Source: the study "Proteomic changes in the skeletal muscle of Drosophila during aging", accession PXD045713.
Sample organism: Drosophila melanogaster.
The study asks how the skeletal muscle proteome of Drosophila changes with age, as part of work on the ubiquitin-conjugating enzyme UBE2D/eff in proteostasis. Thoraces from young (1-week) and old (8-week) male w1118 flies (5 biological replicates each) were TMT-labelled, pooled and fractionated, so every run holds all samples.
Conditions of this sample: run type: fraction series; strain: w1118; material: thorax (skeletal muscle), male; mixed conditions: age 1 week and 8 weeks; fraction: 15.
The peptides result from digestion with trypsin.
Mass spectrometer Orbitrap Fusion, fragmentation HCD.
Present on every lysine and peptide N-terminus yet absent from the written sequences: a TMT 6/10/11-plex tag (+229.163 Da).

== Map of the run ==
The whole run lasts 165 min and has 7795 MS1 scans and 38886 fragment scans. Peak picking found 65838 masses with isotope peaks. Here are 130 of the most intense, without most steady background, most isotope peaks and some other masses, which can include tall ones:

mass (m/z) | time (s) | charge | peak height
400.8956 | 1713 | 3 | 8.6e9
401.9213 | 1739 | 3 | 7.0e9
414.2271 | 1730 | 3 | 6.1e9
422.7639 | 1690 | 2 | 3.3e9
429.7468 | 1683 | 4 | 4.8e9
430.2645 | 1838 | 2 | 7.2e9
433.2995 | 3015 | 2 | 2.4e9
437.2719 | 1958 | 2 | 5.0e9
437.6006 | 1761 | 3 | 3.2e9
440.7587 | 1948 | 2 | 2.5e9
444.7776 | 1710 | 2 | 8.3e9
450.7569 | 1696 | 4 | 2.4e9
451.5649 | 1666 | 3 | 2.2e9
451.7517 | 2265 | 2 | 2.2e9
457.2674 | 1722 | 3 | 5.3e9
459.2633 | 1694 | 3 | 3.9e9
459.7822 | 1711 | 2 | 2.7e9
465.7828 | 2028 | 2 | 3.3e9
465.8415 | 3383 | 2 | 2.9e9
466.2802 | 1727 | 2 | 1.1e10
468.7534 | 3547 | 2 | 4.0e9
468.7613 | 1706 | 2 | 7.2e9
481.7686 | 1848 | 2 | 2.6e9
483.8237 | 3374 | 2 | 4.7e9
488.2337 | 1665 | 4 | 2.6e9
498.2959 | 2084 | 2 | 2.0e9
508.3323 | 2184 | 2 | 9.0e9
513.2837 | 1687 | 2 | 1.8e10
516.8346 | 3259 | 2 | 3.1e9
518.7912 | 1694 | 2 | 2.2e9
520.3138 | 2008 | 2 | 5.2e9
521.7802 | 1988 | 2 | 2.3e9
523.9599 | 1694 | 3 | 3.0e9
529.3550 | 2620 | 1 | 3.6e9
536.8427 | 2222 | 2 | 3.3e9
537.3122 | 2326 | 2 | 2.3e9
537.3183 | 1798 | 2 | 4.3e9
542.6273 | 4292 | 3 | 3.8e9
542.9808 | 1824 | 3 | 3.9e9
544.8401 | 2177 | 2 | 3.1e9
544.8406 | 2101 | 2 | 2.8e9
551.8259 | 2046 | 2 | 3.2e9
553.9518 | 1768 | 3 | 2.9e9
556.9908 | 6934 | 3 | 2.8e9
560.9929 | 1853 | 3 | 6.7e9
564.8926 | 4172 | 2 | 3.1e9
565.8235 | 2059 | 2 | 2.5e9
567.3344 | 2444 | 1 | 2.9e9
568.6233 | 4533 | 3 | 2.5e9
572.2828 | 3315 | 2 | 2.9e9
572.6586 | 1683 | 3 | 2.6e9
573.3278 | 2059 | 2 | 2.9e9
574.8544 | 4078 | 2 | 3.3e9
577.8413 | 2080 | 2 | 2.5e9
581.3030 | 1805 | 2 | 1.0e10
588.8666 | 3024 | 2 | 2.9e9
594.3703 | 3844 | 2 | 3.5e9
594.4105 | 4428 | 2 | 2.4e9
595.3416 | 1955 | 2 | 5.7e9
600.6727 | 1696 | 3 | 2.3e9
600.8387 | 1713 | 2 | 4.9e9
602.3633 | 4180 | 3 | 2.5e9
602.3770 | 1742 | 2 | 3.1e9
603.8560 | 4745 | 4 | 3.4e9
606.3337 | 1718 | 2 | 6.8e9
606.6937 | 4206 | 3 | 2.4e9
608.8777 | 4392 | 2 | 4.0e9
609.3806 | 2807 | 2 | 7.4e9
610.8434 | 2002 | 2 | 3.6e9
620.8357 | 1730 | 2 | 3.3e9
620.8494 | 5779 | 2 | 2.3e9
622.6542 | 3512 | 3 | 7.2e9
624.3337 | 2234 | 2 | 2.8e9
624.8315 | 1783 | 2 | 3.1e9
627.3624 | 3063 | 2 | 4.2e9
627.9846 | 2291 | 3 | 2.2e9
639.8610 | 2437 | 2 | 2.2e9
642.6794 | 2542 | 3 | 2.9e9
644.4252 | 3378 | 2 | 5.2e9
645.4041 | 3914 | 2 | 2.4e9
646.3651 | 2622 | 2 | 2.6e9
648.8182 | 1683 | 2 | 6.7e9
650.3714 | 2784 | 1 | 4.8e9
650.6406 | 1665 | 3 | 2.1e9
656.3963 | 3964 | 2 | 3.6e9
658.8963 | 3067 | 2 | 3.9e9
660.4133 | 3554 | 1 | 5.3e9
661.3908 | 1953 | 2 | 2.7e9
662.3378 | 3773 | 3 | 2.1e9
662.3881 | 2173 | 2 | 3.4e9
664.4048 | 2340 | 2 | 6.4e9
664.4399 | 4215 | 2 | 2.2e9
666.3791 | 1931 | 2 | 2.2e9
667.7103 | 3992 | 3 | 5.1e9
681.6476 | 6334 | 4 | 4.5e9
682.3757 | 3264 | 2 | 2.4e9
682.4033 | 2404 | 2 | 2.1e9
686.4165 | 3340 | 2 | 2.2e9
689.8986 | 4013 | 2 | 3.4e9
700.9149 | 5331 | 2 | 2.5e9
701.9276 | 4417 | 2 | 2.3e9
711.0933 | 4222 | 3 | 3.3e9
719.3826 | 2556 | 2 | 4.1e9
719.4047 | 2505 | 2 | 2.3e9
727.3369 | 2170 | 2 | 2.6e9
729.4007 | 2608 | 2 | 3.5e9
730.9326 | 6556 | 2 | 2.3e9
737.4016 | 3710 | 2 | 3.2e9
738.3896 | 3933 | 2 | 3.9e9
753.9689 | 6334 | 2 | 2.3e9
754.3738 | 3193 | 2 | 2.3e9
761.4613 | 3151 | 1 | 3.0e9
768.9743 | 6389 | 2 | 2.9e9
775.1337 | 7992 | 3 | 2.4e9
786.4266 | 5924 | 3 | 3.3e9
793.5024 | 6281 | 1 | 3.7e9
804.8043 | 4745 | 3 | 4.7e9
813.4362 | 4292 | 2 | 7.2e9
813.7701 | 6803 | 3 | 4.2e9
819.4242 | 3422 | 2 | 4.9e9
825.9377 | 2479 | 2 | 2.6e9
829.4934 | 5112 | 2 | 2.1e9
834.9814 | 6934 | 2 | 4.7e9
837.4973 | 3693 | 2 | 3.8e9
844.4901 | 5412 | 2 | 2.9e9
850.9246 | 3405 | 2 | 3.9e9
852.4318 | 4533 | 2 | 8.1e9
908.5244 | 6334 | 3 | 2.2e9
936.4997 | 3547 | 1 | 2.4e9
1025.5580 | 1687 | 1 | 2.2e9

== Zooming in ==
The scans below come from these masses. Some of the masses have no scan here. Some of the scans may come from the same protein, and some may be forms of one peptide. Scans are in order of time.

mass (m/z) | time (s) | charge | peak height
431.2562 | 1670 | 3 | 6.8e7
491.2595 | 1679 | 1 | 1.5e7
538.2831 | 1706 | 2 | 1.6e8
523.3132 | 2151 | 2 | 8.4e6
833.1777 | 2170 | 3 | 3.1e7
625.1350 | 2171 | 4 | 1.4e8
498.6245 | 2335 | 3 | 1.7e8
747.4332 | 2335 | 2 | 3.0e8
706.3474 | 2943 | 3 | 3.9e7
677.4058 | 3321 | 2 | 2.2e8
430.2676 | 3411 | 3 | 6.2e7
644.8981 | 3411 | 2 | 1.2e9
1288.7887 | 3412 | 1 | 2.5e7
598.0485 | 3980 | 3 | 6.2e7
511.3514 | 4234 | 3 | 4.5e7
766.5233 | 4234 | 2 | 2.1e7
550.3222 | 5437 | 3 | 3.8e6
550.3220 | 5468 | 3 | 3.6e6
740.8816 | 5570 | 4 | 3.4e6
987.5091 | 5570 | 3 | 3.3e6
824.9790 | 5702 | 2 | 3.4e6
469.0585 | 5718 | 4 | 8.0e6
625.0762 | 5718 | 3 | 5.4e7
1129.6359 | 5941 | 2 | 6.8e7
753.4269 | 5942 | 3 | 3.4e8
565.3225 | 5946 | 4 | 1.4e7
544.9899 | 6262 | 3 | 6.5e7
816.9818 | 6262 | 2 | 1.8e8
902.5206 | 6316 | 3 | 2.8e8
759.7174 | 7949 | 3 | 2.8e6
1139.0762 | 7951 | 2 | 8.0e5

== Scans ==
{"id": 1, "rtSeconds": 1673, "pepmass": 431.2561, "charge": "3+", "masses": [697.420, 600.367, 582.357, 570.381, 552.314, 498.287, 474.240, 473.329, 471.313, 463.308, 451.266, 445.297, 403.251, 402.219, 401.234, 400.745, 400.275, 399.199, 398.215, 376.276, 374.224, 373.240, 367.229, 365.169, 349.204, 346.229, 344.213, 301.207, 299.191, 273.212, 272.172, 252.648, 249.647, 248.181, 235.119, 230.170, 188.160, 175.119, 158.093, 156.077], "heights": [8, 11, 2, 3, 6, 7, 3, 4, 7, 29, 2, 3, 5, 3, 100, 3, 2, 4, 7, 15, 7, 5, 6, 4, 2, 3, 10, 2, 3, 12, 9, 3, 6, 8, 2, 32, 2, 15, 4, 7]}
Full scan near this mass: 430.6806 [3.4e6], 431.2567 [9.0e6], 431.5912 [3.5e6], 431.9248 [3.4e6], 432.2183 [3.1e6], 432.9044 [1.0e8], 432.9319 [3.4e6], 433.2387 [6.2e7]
Peaks accounted for: y1 at 376.28, y2 at 463.31, y3 at 600.37, y4 at 697.42, b1 at 344.21, b2 at 401.23, b3 at 498.29, y2-H2O at 445.30, y3-H2O at 582.36, a2 at 373.24, internal PH at 235.12, whole tag at 230.17
Assignment: NGPPPHSK [0.99]
Protein: GEO11417p1 (ND-AGGG, Q7PL91)

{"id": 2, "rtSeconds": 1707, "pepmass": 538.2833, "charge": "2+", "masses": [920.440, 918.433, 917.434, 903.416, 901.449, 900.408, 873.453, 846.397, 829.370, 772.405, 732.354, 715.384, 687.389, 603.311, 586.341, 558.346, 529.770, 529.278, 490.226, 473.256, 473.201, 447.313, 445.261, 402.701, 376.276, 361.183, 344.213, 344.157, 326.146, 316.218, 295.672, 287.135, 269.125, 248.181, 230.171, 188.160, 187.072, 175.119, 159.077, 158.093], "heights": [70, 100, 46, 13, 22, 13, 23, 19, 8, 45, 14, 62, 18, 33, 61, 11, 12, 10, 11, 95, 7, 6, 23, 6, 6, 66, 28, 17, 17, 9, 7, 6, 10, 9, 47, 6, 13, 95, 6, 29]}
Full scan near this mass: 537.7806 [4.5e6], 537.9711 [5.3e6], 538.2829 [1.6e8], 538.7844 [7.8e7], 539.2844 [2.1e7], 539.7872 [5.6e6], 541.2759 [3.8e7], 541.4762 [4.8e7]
Peaks accounted for: y1 at 175.12, y3 at 361.18, y4 at 490.23, y5 at 603.31, y6 at 732.35, b1 at 344.21, b2 at 473.26, b3 at 586.34, b4 at 715.38, b5 at 772.41, b6 at 901.45, y1-NH3 at 158.09, y2-NH3 at 287.14, y3-NH3 at 344.16, y4-NH3 at 473.20, a1 at 316.22, a2 at 445.26, a3 at 558.35, a4 at 687.39, a6 at 873.45, precursor-H2O^2 at 529.28, precursor-NH3^2 at 529.77, internal EG-CO at 159.08, internal EG at 187.07, whole tag at 230.17
Assignment: NELEGER [0.99]
Protein: Medium-chain acyl-CoA ligase ACSF2, mitochondrial (Acsf2, Q9VMR6)

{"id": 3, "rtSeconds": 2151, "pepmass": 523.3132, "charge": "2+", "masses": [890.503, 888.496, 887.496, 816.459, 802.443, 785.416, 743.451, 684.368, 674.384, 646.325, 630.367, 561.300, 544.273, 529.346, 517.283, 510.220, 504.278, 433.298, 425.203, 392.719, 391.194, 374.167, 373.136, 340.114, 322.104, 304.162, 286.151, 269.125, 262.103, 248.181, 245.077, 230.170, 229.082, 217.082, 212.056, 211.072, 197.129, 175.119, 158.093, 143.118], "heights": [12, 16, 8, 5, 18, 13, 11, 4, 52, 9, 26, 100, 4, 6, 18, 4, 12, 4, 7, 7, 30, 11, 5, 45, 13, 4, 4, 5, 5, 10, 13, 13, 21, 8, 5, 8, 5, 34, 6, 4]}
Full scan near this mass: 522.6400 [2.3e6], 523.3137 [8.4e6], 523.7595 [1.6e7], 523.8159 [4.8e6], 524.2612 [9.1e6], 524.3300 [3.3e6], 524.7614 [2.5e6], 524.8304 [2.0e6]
Peaks accounted for: y1 at 175.12, y4 at 529.35, b3 at 517.28, b4 at 630.37, b5 at 743.45, y1-NH3 at 158.09, y2-NH3 at 286.15, whole tag at 230.17
Assignment: SAELLQR [0.70]; alternatively TGELLQR [0.25]
Protein: Uncharacterized protein, isoform B (Dmel\CG42788, Q9VFD3), if the peptide is right

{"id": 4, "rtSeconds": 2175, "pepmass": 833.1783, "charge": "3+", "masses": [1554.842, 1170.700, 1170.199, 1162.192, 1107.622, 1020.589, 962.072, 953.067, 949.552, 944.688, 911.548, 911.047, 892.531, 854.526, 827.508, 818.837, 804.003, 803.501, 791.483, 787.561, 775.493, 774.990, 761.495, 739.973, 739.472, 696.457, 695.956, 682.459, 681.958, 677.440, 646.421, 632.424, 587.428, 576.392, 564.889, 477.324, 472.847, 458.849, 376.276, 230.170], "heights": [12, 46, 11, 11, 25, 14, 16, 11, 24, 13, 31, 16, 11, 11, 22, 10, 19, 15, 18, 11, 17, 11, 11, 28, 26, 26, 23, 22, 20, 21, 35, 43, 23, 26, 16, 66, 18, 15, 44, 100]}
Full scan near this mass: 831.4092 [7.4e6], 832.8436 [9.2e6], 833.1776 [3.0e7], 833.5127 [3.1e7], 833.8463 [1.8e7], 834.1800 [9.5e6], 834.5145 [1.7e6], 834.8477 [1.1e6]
Peaks accounted for: y1 at 376.28, y2 at 477.32, y3 at 576.39, y4 at 677.44, y5 at 791.48, y6 at 892.53, y7 at 949.55, y8 at 1020.59, y9 at 1107.62, b1 at 587.43, b2 at 944.69, b2^2 at 472.85, b4^2 at 564.89, b5^2 at 646.42, b6^2 at 695.96, b7^2 at 739.47, b8^2 at 774.99, b9^2 at 803.50, b11^2 at 911.05, precursor-NH3^3 at 827.51, whole tag at 230.17, b6^2 isotope at 696.46, b7^2 isotope at 739.97, b8^2 isotope at 775.49, b9^2 isotope at 804.00, b11^2 isotope at 911.55
Assignment: KKPSYVSAGTNTVTK [0.99]
Protein: Large ribosomal subunit protein eL8 (RpL7A, P46223)

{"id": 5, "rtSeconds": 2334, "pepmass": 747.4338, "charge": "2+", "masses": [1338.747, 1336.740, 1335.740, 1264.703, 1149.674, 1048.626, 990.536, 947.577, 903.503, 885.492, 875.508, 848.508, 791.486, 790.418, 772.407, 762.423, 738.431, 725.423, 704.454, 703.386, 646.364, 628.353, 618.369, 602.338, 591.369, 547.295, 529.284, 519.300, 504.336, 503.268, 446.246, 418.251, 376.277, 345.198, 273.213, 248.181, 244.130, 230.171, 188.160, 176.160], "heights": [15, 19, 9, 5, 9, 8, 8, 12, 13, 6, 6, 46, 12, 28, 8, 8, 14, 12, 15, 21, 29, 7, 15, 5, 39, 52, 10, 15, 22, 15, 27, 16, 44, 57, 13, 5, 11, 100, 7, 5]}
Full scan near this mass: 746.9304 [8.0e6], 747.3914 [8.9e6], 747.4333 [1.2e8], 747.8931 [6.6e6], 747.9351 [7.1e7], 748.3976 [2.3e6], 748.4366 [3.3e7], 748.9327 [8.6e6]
Peaks accounted for: y1 at 376.28, y2 at 504.34, y3 at 591.37, y4 at 704.45, y5 at 791.49, y6 at 848.51, y7 at 947.58, y8 at 1048.63, y9 at 1149.67, b1 at 345.20, b2 at 446.25, b3 at 547.30, b4 at 646.36, b5 at 703.39, b6 at 790.42, b7 at 903.50, b8 at 990.54, b3-H2O at 529.28, b4-H2O at 628.35, b6-H2O at 772.41, b7-H2O at 885.49, a2 at 418.25, a3 at 519.30, a4 at 618.37, a6 at 762.42, a7 at 875.51, precursor-H2O^2 at 738.43, internal VGS at 244.13, whole tag at 230.17
Assignment: DTTVGSLSQK [0.99]
Protein: 26S proteasome non-ATPase regulatory subunit 7 (Rpn8, P26270)

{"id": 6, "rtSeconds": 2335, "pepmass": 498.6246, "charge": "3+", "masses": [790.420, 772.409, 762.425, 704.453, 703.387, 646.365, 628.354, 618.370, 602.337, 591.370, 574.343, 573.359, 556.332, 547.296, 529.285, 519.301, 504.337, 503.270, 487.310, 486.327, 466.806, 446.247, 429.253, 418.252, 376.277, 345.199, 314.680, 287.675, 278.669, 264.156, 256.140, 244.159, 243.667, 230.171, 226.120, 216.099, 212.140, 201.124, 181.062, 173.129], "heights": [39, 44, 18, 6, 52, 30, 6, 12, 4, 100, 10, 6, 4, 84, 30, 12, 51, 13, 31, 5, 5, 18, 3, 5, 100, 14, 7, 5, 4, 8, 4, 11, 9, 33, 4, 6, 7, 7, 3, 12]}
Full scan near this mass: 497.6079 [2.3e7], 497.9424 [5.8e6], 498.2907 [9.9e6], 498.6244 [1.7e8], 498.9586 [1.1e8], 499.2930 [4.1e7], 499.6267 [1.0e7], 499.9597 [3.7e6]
Same neutral mass as scan 5, in a different charge state and at about the same time. Recurring here: scan 5's b3, b4, b5, b6, y1, y2, y3 and y4.
Peaks accounted for: y1 at 376.28, y2 at 504.34, y3 at 591.37, y4 at 704.45, b1 at 345.20, b2 at 446.25, b3 at 547.30, b4 at 646.37, b5 at 703.39, b6 at 790.42, y2-H2O at 486.33, y2-NH3 at 487.31, y2-NH3^2 at 244.16, y3-H2O at 573.36, y3-NH3 at 574.34, y3-NH3^2 at 287.68, b3-H2O at 529.29, b4-H2O at 628.35, b6-H2O at 772.41, a2 at 418.25, a3 at 519.30, a4 at 618.37, a6 at 762.43, internal TV-CO at 173.13, internal TV at 201.12, internal SQ at 216.10, whole tag at 230.17
Assignment: DTTVGSLSQK [0.99]
Protein: 26S proteasome non-ATPase regulatory subunit 7 (Rpn8, P26270)

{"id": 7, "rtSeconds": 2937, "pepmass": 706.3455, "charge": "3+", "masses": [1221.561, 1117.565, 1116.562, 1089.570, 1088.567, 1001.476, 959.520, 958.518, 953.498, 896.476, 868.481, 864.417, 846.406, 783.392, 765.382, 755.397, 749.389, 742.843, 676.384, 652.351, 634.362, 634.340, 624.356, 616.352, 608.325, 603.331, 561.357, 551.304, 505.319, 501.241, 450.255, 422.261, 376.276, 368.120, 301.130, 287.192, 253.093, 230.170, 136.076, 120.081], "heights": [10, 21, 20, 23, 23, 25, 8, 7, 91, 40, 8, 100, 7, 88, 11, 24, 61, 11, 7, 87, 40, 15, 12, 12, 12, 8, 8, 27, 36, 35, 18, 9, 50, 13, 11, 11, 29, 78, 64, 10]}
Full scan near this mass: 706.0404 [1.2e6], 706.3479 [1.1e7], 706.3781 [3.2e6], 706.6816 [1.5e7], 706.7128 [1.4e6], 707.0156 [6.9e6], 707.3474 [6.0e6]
Peaks accounted for: y1 at 376.28, y2 at 505.32, y3 at 634.36, y4 at 749.39, y5 at 864.42, y6 at 1001.48, y6^2 at 501.24, y8 at 1221.56, b1 at 287.19, b2 at 450.26, b3 at 551.30, b4 at 652.35, b5 at 783.39, b6 at 896.48, b7 at 953.50, b8 at 1116.56, y3-H2O at 616.35, y5-H2O at 846.41, b4-H2O at 634.34, b5-H2O at 765.38, a2 at 422.26, a4 at 624.36, a5 at 755.40, a6 at 868.48, a8 at 1088.57, internal HD at 253.09, internal YH at 301.13, internal HDD at 368.12, imm. Y at 136.08, whole tag at 230.17, a8 isotope at 1089.57, b8 isotope at 1117.57
Assignment: GYTTMLGYHDDEEK [0.99]
Protein: Medium-chain acyl-CoA ligase ACSF2, mitochondrial (Acsf2, Q9VMR6)

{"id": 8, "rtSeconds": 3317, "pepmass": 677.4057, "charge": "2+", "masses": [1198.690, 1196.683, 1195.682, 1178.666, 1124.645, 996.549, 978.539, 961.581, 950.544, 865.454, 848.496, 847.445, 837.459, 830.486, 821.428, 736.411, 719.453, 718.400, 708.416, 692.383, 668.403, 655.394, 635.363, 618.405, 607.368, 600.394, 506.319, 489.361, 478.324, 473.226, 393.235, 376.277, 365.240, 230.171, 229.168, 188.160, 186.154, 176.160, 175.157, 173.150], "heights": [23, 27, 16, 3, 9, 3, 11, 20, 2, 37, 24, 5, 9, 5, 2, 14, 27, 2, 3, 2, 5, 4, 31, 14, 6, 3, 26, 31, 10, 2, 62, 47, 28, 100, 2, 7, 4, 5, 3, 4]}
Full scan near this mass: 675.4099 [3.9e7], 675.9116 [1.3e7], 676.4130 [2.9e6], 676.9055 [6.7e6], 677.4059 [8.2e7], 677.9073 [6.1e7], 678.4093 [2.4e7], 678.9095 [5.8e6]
Peaks accounted for: y1 at 376.28, y2 at 489.36, y3 at 618.41, y4 at 719.45, y5 at 848.50, y6 at 961.58, b1 at 393.24, b2 at 506.32, b3 at 635.36, b4 at 736.41, b5 at 865.45, b6 at 978.54, y3-H2O at 600.39, y5-H2O at 830.49, b4-H2O at 718.40, b5-H2O at 847.45, a1 at 365.24, a2 at 478.32, a3 at 607.37, a4 at 708.42, a5 at 837.46, a6 at 950.54, precursor-H2O^2 at 668.40, internal IETE at 473.23, whole tag at 230.17
Assignment: YIETEIK [0.99]
Protein: V-type proton ATPase subunit a (Vha100-2, Q9VE75)

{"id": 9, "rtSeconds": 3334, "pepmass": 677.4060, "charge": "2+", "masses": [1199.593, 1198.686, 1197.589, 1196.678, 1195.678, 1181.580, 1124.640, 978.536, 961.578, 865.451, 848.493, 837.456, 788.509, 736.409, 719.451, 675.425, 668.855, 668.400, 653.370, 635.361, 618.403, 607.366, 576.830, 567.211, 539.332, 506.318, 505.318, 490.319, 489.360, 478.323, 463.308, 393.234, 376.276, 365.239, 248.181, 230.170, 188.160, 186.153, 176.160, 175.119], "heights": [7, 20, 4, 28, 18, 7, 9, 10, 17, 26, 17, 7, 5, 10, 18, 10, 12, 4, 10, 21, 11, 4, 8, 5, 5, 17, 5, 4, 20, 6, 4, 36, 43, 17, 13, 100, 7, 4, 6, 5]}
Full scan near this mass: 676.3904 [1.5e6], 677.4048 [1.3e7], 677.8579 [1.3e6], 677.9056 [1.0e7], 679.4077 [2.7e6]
Same precursor as scan 8 and at about the same time. Recurring here: scan 8's b5, b6, y1, y2, y3, y4, y5 and y6.
Peaks accounted for: y1 at 376.28, y2 at 489.36, y3 at 618.40, y4 at 719.45, y5 at 848.49, y6 at 961.58, b1 at 393.23, b2 at 506.32, b3 at 635.36, b4 at 736.41, b5 at 865.45, b6 at 978.54, a1 at 365.24, a2 at 478.32, a3 at 607.37, a5 at 837.46, precursor-H2O^2 at 668.40, whole tag at 230.17
Assignment: YIETEIK [0.99]
Protein: V-type proton ATPase subunit a (Vha100-2, Q9VE75)

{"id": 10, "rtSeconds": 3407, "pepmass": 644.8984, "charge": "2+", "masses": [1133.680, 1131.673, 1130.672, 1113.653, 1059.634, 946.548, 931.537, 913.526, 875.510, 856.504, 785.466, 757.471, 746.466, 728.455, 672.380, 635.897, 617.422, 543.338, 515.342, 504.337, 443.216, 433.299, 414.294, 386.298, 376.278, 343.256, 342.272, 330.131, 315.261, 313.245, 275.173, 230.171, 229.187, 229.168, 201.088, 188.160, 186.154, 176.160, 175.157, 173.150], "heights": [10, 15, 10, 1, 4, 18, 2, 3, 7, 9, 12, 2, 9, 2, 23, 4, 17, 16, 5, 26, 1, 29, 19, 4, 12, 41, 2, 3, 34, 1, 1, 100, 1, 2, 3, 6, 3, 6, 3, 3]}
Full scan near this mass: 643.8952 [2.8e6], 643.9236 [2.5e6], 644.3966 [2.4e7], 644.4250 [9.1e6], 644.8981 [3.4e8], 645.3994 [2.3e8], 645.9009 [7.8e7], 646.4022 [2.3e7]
Peaks accounted for: y1 at 376.28, y2 at 433.30, y3 at 504.34, y4 at 617.42, y5 at 746.47, y6 at 875.51, y7 at 946.55, b1 at 343.26, b2 at 414.29, b3 at 543.34, b4 at 672.38, b5 at 785.47, b6 at 856.50, b7 at 913.53, y5-H2O at 728.46, a1 at 315.26, a2 at 386.30, a3 at 515.34, a5 at 757.47, precursor-H2O^2 at 635.90, internal AE at 201.09, internal AEE at 330.13, internal AEEL at 443.22, whole tag at 230.17
Assignment: IAEELAGK [0.99]
Protein: Protein dj-1beta (dj-1beta, Q9VA37)

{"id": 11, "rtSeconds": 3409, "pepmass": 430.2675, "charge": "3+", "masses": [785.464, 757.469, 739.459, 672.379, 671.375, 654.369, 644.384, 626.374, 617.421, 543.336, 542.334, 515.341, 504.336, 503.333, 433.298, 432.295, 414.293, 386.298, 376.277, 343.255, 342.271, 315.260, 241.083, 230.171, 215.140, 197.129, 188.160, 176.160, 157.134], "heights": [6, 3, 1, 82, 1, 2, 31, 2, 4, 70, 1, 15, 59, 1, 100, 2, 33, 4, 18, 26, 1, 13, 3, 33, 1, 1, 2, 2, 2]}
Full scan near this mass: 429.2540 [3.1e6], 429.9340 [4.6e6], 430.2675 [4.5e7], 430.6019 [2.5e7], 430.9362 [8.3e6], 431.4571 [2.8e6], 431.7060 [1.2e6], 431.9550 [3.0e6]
The same neutral mass as scan 10, at another charge and at about the same time. The peaks in common include scan 10's b2, b3, b4, b5, y1, y2, y3 and y4.
Peaks accounted for: y1 at 376.28, y2 at 433.30, y3 at 504.34, y4 at 617.42, b1 at 343.26, b2 at 414.29, b3 at 543.34, b4 at 672.38, b5 at 785.46, b4-H2O at 654.37, a1 at 315.26, a2 at 386.30, a3 at 515.34, a4 at 644.38, a5 at 757.47, whole tag at 230.17
Assignment: IAEELAGK [0.99]
Protein: Protein dj-1beta (dj-1beta, Q9VA37)

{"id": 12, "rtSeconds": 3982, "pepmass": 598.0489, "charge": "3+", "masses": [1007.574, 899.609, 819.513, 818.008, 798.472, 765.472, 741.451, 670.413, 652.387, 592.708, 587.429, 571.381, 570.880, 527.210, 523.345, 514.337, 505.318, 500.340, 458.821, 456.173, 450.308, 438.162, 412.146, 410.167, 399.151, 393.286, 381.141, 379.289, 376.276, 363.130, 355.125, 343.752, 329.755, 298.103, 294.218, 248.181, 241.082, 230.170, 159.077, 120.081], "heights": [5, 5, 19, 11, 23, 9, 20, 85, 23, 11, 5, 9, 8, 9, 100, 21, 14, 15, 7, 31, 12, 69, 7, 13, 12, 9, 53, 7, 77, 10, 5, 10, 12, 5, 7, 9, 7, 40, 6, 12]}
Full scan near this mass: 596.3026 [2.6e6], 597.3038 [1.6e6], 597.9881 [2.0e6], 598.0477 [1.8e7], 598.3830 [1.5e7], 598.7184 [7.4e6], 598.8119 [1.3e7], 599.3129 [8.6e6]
Peaks accounted for: y1 at 376.28, y2 at 505.32, y3 at 652.39, y4 at 765.47, y6 at 1007.57, b1 at 587.43, b1^2 at 294.22, b2^2 at 343.75, b3^2 at 393.29, b4 at 899.61, b4^2 at 450.31, b5^2 at 514.34, b6^2 at 570.88, imm. F at 120.08, whole tag at 230.17, b6^2 isotope at 571.38
Assignment: KVVNQLFEK [0.99]
Protein: Large ribosomal subunit protein eL8 (RpL7A, P46223)

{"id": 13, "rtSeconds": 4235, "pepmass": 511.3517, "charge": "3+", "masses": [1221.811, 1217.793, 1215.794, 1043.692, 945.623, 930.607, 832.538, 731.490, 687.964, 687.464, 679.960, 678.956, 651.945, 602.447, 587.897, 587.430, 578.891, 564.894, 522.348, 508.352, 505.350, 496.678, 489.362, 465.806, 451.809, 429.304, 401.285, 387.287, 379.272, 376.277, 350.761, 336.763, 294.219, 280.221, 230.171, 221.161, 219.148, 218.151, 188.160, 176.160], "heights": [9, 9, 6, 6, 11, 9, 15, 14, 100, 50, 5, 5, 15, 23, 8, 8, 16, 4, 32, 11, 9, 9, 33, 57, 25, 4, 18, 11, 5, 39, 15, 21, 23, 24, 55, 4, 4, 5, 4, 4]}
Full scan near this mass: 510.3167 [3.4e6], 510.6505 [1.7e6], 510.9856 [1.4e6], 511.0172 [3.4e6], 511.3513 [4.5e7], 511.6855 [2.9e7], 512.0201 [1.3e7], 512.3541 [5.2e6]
Peaks accounted for: y1 at 376.28, y2 at 489.36, y3 at 602.45, y4 at 731.49, y5 at 832.54, y6 at 945.62, b1 at 587.43, b1^2 at 294.22, b2^2 at 350.76, b3^2 at 401.29, b4 at 930.61, b4^2 at 465.81, b5 at 1043.69, b5^2 at 522.35, b6^2 at 578.89, precursor-H2O^3 at 505.35, whole tag at 230.17
Assignment: KLTELLK [0.65]; alternatively KLTLELK [0.05]

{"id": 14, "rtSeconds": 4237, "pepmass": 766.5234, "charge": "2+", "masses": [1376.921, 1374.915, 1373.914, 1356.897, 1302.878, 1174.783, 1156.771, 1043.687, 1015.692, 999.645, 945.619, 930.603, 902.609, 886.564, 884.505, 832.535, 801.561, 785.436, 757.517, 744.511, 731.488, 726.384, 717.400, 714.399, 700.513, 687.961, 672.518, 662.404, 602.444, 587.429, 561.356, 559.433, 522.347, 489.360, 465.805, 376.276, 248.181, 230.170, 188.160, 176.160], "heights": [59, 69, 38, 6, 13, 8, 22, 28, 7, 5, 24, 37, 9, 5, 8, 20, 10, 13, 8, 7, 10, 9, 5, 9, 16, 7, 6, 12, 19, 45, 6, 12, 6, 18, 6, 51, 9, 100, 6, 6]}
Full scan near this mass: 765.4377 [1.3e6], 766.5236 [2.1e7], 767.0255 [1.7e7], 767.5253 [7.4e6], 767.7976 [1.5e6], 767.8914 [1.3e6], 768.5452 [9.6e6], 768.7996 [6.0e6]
Peaks accounted for: y1 at 376.28, y2 at 489.36, y3 at 602.44, y4 at 731.49, y5 at 832.54, y6 at 945.62, b1 at 587.43, b2 at 700.51, b3 at 801.56, b4 at 930.60, b4^2 at 465.81, b5 at 1043.69, b5^2 at 522.35, b6 at 1156.77, a1 at 559.43, a2 at 672.52, a4 at 902.61, a5 at 1015.69, precursor-H2O^2 at 757.52, whole tag at 230.17
Assignment: KLTELLK [0.65]; alternatively KLTLELK [0.10]

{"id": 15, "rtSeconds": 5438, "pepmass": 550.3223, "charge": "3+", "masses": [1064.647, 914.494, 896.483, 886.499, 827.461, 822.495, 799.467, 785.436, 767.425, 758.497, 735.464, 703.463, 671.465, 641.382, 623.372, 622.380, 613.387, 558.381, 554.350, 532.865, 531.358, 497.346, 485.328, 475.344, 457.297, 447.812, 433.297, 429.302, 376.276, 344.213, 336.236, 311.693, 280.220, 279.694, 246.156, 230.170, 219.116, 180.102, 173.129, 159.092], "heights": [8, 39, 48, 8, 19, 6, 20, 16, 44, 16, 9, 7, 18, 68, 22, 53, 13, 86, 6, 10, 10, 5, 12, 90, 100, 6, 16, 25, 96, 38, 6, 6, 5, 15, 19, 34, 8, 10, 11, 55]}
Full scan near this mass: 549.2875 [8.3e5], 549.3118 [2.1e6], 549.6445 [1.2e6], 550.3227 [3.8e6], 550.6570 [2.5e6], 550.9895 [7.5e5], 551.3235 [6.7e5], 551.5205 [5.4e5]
Peaks accounted for: y1 at 376.28, y2 at 475.34, y3 at 622.38, y3^2 at 311.69, y4 at 735.46, y5 at 822.50, b1 at 344.21, b2 at 457.30, b3 at 554.35, b4 at 641.38, b5 at 827.46, b6 at 914.49, y3-CH4SO at 558.38, y3-CH4SO^2 at 279.69, y4-CH4SO at 671.47, y5-CH4SO at 758.50, b4-H2O at 623.37, b6-H2O at 896.48, a2 at 429.30, a4 at 613.39, a5 at 799.47, a6 at 886.50, imm. W at 159.09, whole tag at 230.17
Assignment: NLPSWSIM[Oxidation]VK [0.99]
Protein: V-type proton ATPase subunit a (Vha100-2, Q9VE75)

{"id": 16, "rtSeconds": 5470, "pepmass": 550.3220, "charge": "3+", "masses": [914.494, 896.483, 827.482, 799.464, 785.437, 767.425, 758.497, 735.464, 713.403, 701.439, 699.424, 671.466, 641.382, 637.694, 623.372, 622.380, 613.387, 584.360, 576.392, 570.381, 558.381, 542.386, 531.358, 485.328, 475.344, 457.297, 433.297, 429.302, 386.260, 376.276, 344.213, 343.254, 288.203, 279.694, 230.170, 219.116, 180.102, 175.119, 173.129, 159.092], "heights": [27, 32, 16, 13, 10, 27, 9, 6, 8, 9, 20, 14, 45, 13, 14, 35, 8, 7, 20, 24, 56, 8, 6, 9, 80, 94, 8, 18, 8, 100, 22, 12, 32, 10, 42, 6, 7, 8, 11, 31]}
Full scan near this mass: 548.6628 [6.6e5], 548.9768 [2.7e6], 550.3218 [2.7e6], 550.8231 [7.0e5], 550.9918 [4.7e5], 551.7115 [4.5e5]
The same precursor as scan 15. Recurring here: scan 15's b1, b2, b4, b6, y1, y2, y3 and y4.
Peaks accounted for: y1 at 376.28, y2 at 475.34, y3 at 622.38, y4 at 735.46, b1 at 344.21, b2 at 457.30, b4 at 641.38, b6 at 914.49, y3-CH4SO at 558.38, y4-CH4SO at 671.47, y5-CH4SO at 758.50, b4-H2O at 623.37, b6-H2O at 896.48, a2 at 429.30, a4 at 613.39, imm. W at 159.09, whole tag at 230.17
Assignment: NLPSWSIM[Oxidation]VK [0.99]
Protein: V-type proton ATPase subunit a (Vha100-2, Q9VE75)

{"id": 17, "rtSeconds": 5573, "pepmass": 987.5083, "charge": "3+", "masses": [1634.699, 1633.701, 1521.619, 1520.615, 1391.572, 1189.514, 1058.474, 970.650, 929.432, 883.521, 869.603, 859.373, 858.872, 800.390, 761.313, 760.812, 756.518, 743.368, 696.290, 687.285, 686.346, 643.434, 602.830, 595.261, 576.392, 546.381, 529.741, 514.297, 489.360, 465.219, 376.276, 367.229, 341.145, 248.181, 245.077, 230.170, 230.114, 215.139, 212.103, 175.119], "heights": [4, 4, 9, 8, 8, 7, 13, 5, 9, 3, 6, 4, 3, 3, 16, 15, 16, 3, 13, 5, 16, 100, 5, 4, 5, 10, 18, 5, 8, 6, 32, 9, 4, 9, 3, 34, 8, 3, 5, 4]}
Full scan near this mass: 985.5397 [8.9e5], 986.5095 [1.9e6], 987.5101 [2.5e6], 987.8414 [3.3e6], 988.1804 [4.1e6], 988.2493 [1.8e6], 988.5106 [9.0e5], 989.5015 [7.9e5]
Peaks accounted for: y1 at 376.28, y2 at 489.36, y3 at 546.38, y4 at 643.43, y5 at 756.52, y6 at 869.60, y7 at 970.65, b1 at 367.23, b2 at 514.30, b4 at 686.35, b5 at 743.37, b6 at 800.39, b7 at 929.43, b7^2 at 465.22, b8 at 1058.47, b8^2 at 529.74, b9 at 1189.51, b9^2 at 595.26, b11 at 1391.57, b11^2 at 696.29, b12 at 1520.62, b12^2 at 760.81, b13 at 1633.70, b11-H2O^2 at 687.29, b14-H2O^2 at 858.87, internal TQ-H2O at 212.10, internal IT at 215.14, internal TQ at 230.11, internal DE at 245.08, whole tag at 230.17, b12^2 isotope at 761.31, b14-H2O^2 isotope at 859.37, b12 isotope at 1521.62, b13 isotope at 1634.70
Assignment: HFGDGGEEMSDEITQQTLLPGIK [0.99]
Protein: Transcription elongation factor SPT5 (Spt5, Q9V460)

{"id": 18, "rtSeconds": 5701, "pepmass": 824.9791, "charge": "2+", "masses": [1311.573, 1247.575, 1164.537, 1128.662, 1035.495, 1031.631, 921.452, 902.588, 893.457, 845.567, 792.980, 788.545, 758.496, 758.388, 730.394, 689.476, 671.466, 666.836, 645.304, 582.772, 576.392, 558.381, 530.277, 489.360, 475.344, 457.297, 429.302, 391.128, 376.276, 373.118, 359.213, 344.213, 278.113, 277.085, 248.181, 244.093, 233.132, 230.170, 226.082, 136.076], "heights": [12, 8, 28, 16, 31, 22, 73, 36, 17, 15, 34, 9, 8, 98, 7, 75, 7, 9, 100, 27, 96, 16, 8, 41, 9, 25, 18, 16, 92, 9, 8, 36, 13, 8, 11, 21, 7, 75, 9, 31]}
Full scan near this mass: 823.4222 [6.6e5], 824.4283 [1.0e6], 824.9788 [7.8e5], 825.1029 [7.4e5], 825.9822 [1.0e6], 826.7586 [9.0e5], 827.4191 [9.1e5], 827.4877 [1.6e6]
The same neutral mass as scan 16, at another charge, but 4 min later. Recurring here: scan 16's b1, b2, y1 and y2.
Peaks accounted for: y1 at 376.28, y2 at 475.34, b1 at 344.21, b2 at 457.30, y3-CH4SO at 558.38, y4-CH4SO at 671.47, y5-CH4SO at 758.50, y8-CH4SO at 1128.66, a2 at 429.30, precursor-CH4SO^2 at 792.98, whole tag at 230.17
Assignment: NLPSWSIM[Oxidation]VK [0.90]
Protein: V-type proton ATPase subunit a (Vha100-2, Q9VE75)

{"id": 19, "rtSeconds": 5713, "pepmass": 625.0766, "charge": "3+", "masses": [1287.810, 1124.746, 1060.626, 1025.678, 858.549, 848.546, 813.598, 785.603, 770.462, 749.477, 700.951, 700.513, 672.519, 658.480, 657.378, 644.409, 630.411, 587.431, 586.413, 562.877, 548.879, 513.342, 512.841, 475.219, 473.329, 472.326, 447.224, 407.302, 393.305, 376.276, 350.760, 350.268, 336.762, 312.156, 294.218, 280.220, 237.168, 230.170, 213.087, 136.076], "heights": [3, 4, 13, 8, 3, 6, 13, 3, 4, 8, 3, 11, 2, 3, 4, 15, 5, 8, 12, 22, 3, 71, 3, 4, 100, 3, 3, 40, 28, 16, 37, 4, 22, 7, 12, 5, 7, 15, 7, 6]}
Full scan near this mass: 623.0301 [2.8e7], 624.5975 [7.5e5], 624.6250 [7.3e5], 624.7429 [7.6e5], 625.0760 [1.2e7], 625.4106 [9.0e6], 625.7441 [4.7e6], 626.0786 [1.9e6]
Peaks accounted for: y1 at 376.28, y2 at 473.33, y2^2 at 237.17, y3 at 586.41, y4 at 749.48, y5 at 848.55, y7 at 1060.63, b1 at 587.43, b1^2 at 294.22, b2 at 700.51, b2^2 at 350.76, b3 at 813.60, b3^2 at 407.30, b5 at 1025.68, b5^2 at 513.34, b6 at 1124.75, b6^2 at 562.88, b7 at 1287.81, b7^2 at 644.41, b8^2 at 700.95, a2 at 672.52, a3 at 785.60, internal PD at 213.09, internal PDV at 312.16, internal PDVY at 475.22, imm. Y at 136.08, whole tag at 230.17
Assignment: KLIPDVYLPK [0.99]
Protein: FI11325p (Dmel\CG5567, Q9VVL5)

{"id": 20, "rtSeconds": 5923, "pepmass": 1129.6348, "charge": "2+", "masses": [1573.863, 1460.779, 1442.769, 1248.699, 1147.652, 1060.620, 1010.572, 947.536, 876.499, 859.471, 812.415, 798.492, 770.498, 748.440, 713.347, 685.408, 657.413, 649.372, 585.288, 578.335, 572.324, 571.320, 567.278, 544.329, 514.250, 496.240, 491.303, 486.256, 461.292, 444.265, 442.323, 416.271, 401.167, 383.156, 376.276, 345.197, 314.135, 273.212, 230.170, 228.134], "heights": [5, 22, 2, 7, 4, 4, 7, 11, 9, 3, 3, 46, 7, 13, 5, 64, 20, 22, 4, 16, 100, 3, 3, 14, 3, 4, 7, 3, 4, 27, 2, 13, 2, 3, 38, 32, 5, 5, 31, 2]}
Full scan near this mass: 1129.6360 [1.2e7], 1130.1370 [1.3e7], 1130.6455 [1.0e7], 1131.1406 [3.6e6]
Peaks accounted for: y1 at 376.28, y2 at 491.30, y3 at 578.34, y4 at 649.37, y5 at 748.44, y6 at 876.50, y7 at 947.54, y8 at 1060.62, y9 at 1147.65, y10 at 1248.70, y12 at 1460.78, y13 at 1573.86, b1 at 345.20, b2 at 444.27, b3 at 572.32, b4 at 685.41, b5 at 798.49, b7 at 1010.57, y6-NH3 at 859.47, y12-H2O at 1442.77, a2 at 416.27, a3 at 544.33, a4 at 657.41, a5 at 770.50, internal VQ at 228.13, internal PDT at 314.14, internal PDTS at 401.17, internal PDTSL at 514.25, internal PDTSLA at 585.29, whole tag at 230.17
Assignment: DVQILPDTSLAQVASDK [0.99]
Protein: Protein dj-1beta (dj-1beta, Q9VA37)

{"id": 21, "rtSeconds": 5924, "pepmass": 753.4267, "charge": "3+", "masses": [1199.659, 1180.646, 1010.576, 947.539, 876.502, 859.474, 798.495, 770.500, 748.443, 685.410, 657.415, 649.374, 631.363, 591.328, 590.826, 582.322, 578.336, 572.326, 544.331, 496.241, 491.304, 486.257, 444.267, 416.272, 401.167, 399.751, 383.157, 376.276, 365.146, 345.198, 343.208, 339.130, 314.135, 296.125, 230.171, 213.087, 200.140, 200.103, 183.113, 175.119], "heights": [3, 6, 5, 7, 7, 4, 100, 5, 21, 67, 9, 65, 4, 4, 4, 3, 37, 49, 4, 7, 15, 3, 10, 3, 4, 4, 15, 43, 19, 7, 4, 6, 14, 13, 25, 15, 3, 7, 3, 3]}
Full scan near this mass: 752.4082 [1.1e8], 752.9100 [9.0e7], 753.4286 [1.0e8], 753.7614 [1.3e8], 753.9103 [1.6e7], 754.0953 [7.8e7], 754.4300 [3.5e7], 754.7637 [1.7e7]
The same neutral mass as scan 20, at another charge and at about the same time. The peaks in common include that scan's b7, y1, y2, y3, y4, y5, y6 and y7.
Peaks accounted for: y1 at 376.28, y2 at 491.30, y3 at 578.34, y4 at 649.37, y5 at 748.44, y6 at 876.50, y7 at 947.54, b1 at 345.20, b2 at 444.27, b3 at 572.33, b4 at 685.41, b5 at 798.50, b7 at 1010.58, y4-H2O at 631.36, y6-NH3 at 859.47, b9-H2O at 1180.65, a2 at 416.27, a3 at 544.33, a4 at 657.42, a5 at 770.50, internal AQ at 200.10, internal PD at 213.09, internal PDT-H2O at 296.13, internal PDT at 314.14, internal PDTS at 401.17, whole tag at 230.17
Assignment: DVQILPDTSLAQVASDK [0.99]
Protein: Protein dj-1beta (dj-1beta, Q9VA37)

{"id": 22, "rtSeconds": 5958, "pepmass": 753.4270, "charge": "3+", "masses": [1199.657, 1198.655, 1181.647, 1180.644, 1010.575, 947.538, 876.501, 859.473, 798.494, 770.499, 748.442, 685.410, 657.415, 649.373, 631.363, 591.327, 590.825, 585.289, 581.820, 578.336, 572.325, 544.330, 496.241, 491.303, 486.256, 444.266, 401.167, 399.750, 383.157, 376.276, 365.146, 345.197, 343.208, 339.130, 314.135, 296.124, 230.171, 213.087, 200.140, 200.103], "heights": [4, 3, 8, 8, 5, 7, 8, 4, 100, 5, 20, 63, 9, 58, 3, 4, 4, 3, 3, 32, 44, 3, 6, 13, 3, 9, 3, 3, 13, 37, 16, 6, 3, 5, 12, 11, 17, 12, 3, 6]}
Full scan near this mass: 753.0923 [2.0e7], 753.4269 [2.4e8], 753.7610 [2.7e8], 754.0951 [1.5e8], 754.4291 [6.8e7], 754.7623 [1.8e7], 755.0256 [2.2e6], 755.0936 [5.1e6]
Same precursor as scan 21. The peaks in common include that scan's b7, y1, y2, y3, y4, y5, y6 and y7.
Peaks accounted for: y1 at 376.28, y2 at 491.30, y3 at 578.34, y4 at 649.37, y5 at 748.44, y6 at 876.50, y7 at 947.54, b1 at 345.20, b2 at 444.27, b3 at 572.33, b4 at 685.41, b5 at 798.49, b7 at 1010.58, b9 at 1198.66, y4-H2O at 631.36, y6-NH3 at 859.47, b9-H2O at 1180.64, a3 at 544.33, a4 at 657.42, a5 at 770.50, internal AQ at 200.10, internal PD at 213.09, internal PDT-H2O at 296.12, internal PDT at 314.14, internal PDTS at 401.17, internal PDTSLA at 585.29, whole tag at 230.17, b9-H2O isotope at 1181.65, b9 isotope at 1199.66
Assignment: DVQILPDTSLAQVASDK [0.99]
Protein: Protein dj-1beta (dj-1beta, Q9VA37)

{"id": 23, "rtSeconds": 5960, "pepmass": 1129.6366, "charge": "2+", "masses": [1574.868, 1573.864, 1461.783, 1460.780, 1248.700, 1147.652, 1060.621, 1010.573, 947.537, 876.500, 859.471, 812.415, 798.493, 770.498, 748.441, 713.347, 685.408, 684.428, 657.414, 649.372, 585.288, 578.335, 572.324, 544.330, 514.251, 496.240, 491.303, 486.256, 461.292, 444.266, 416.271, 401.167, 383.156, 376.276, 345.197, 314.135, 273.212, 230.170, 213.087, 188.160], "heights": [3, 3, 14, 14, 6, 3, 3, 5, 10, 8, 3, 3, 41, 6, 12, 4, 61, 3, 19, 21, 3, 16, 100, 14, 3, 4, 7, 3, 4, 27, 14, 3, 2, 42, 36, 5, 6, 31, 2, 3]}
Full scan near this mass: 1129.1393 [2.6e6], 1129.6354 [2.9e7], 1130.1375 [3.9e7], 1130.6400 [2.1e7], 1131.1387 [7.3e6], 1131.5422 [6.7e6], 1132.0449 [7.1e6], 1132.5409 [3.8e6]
Same neutral mass as scan 21, at another charge. The peaks in common include scan 21's b7, y1, y2, y3, y4, y5, y6 and y7.
Peaks accounted for: y1 at 376.28, y2 at 491.30, y3 at 578.34, y4 at 649.37, y5 at 748.44, y6 at 876.50, y7 at 947.54, y8 at 1060.62, y9 at 1147.65, y10 at 1248.70, y12 at 1460.78, y13 at 1573.86, b1 at 345.20, b2 at 444.27, b3 at 572.32, b4 at 685.41, b5 at 798.49, b7 at 1010.57, y6-NH3 at 859.47, a2 at 416.27, a3 at 544.33, a4 at 657.41, a5 at 770.50, internal PD at 213.09, internal PDT at 314.14, internal PDTS at 401.17, internal PDTSL at 514.25, internal PDTSLA at 585.29, whole tag at 230.17, y12 isotope at 1461.78, y13 isotope at 1574.87
Assignment: DVQILPDTSLAQVASDK [0.99]
Protein: Protein dj-1beta (dj-1beta, Q9VA37)

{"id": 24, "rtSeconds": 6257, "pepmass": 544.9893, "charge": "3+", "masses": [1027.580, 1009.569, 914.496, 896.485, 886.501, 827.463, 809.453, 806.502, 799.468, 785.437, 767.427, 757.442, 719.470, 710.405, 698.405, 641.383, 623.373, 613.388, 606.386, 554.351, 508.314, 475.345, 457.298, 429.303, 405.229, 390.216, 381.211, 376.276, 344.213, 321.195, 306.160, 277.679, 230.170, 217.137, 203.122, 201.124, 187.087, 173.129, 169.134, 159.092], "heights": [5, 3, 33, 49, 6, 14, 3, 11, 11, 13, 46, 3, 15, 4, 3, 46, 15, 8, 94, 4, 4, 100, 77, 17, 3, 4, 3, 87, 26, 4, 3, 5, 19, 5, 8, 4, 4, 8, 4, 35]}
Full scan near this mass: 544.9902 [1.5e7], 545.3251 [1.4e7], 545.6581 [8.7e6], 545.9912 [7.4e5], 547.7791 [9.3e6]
Compared with scan 18, the neutral mass is about 16.00 Da lighter. The peaks in common include scan 18's b1, b2, y1 and y2.
Peaks accounted for: y1 at 376.28, y2 at 475.35, y3 at 606.39, y4 at 719.47, y5 at 806.50, b1 at 344.21, b2 at 457.30, b3 at 554.35, b4 at 641.38, b5 at 827.46, b6 at 914.50, b7 at 1027.58, b4-H2O at 623.37, b5-H2O at 809.45, b6-H2O at 896.49, b7-H2O at 1009.57, a2 at 429.30, a4 at 613.39, a5 at 799.47, a6 at 886.50, internal SI-CO at 173.13, internal SI at 201.12, imm. W at 159.09, whole tag at 230.17
Assignment: NLPSWSIMVK [0.99]
Protein: V-type proton ATPase subunit a (Vha100-2, Q9VE75)

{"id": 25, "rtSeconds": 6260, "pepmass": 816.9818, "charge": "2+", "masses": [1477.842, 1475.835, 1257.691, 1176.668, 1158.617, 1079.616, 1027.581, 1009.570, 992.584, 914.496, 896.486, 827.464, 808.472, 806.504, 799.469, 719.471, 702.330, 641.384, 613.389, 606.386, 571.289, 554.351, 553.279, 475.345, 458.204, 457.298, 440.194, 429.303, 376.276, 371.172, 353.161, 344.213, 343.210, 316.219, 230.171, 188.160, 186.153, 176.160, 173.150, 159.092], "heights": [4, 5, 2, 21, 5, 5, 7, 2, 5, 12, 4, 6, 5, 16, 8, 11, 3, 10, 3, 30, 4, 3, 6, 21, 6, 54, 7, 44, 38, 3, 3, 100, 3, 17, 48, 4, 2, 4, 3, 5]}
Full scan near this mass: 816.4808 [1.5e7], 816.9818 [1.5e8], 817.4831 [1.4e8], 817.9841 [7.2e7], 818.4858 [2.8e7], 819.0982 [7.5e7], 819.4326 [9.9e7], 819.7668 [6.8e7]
The same neutral mass as scan 24, in a different charge state and at about the same time. Shared peaks include that scan's b5, b6, b7, y1, y2, y3, y4 and y5.
Peaks accounted for: y1 at 376.28, y2 at 475.35, y3 at 606.39, y4 at 719.47, y5 at 806.50, y6 at 992.58, y7 at 1079.62, y8 at 1176.67, b1 at 344.21, b2 at 457.30, b3 at 554.35, b4 at 641.38, b5 at 827.46, b6 at 914.50, b7 at 1027.58, b8 at 1158.62, b9 at 1257.69, b6-H2O at 896.49, b7-H2O at 1009.57, a1 at 316.22, a2 at 429.30, a4 at 613.39, a5 at 799.47, precursor-NH3^2 at 808.47, internal PSW-H2O at 353.16, internal PSW at 371.17, internal PSWS at 458.20, internal PSWSI at 571.29, internal PSWSIM at 702.33, imm. W at 159.09, whole tag at 230.17
Assignment: NLPSWSIMVK [0.99]
Protein: V-type proton ATPase subunit a (Vha100-2, Q9VE75)

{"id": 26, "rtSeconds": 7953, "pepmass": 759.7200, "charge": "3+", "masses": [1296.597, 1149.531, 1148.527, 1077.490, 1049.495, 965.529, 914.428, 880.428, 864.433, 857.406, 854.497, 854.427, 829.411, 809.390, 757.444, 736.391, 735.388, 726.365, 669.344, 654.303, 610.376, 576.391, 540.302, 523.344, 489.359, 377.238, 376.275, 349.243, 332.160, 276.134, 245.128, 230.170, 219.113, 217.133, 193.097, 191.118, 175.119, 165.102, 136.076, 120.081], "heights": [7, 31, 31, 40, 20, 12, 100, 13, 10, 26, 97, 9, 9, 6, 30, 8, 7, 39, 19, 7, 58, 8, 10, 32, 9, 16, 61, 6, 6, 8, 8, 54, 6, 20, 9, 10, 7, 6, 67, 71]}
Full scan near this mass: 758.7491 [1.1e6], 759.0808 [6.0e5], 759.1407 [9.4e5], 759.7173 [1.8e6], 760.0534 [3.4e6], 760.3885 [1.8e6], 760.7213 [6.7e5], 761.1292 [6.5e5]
Peaks accounted for: y1 at 376.28, y2 at 523.34, y3 at 610.38, y4 at 757.44, y5 at 854.50, b1 at 377.24, b2 at 540.30, b3 at 669.34, b4 at 726.37, b5 at 857.41, b6 at 914.43, b7 at 1077.49, b8 at 1148.53, y6-NH3 at 965.53, a1 at 349.24, a5 at 829.41, a7 at 1049.50, internal AF-CO at 191.12, internal PF-CO at 217.13, internal AF at 219.11, internal PF at 245.13, internal FQ at 276.13, internal PFS at 332.16, imm. F at 120.08, imm. Y at 136.08, whole tag at 230.17, b8 isotope at 1149.53
Assignment: FYEGMGYAFQPFSFK [0.99]
Protein: V-type proton ATPase subunit a (Vha100-2, Q9VE75)

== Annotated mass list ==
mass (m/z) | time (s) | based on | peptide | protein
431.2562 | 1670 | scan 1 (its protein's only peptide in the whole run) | NGPPPHSK | ND-AGGG (rests on one peptide)
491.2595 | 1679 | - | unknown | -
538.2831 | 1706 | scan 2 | NELEGER | Acsf2
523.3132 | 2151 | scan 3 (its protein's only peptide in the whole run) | SAELLQR (uncertain) | Uncharacterized protein, isoform B (Q9VFD3), if the peptide is right (rests on one peptide)
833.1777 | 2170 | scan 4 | KKPSYVSAGTNTVTK | RpL7A
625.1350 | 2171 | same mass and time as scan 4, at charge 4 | KKPSYVSAGTNTVTK | RpL7A
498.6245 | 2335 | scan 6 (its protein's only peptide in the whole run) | DTTVGSLSQK | Rpn8 (rests on one peptide)
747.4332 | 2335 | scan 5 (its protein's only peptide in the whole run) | DTTVGSLSQK | Rpn8 (rests on one peptide)
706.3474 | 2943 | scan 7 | GYTTMLGYHDDEEK | Acsf2
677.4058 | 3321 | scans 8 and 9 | YIETEIK | Vha100-2
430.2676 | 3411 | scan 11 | IAEELAGK | dj-1beta
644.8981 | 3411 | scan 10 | IAEELAGK | dj-1beta
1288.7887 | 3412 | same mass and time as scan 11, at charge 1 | IAEELAGK | dj-1beta
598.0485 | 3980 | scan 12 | KVVNQLFEK | RpL7A
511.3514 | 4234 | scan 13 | KLTELLK (uncertain) | -
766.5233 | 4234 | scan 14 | KLTELLK (uncertain) | -
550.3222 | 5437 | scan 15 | NLPSWSIM[Oxidation]VK | Vha100-2
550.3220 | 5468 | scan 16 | NLPSWSIM[Oxidation]VK | Vha100-2
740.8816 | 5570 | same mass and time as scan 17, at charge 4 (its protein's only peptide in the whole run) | HFGDGGEEMSDEITQQTLLPGIK | Spt5 (rests on one peptide)
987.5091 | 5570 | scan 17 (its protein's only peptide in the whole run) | HFGDGGEEMSDEITQQTLLPGIK | Spt5 (rests on one peptide)
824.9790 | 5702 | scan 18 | NLPSWSIM[Oxidation]VK | Vha100-2
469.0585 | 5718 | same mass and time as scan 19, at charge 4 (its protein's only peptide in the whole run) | KLIPDVYLPK | FI11325p (Q9VVL5) (rests on one peptide)
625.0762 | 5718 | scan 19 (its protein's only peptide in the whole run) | KLIPDVYLPK | FI11325p (Q9VVL5) (rests on one peptide)
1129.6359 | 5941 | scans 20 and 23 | DVQILPDTSLAQVASDK | dj-1beta
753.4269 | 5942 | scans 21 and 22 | DVQILPDTSLAQVASDK | dj-1beta
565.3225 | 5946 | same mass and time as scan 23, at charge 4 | DVQILPDTSLAQVASDK | dj-1beta
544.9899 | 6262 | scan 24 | NLPSWSIMVK | Vha100-2
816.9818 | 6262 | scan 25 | NLPSWSIMVK | Vha100-2
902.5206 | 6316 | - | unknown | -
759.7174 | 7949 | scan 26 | FYEGMGYAFQPFSFK | Vha100-2
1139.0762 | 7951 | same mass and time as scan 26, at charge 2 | FYEGMGYAFQPFSFK | Vha100-2

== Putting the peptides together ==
- Scans 2 and 7: 2 peptides of Medium-chain acyl-CoA ligase ACSF2, mitochondrial (Acsf2, Q9VMR6). These scans cover residues 266-272 and 434-447 of its 593 residues.
- Scans 4 and 12: 2 peptides of Large ribosomal subunit protein eL8 (RpL7A, P46223). These scans cover residues 31-39 and 136-150 of its 271 residues.
- Scans 8, 9, 15, 16, 18, 24, 25 and 26: 3 peptides of V-type proton ATPase subunit a (Vha100-2, Q9VE75). These scans cover residues 67-73, 289-298 and 811-825 of its 834 residues.
- Scans 10, 11, 20, 21, 22 and 23: 2 peptides of Protein dj-1beta (dj-1beta, Q9VA37). These scans cover residues 48-64 and 165-172 of its 187 residues.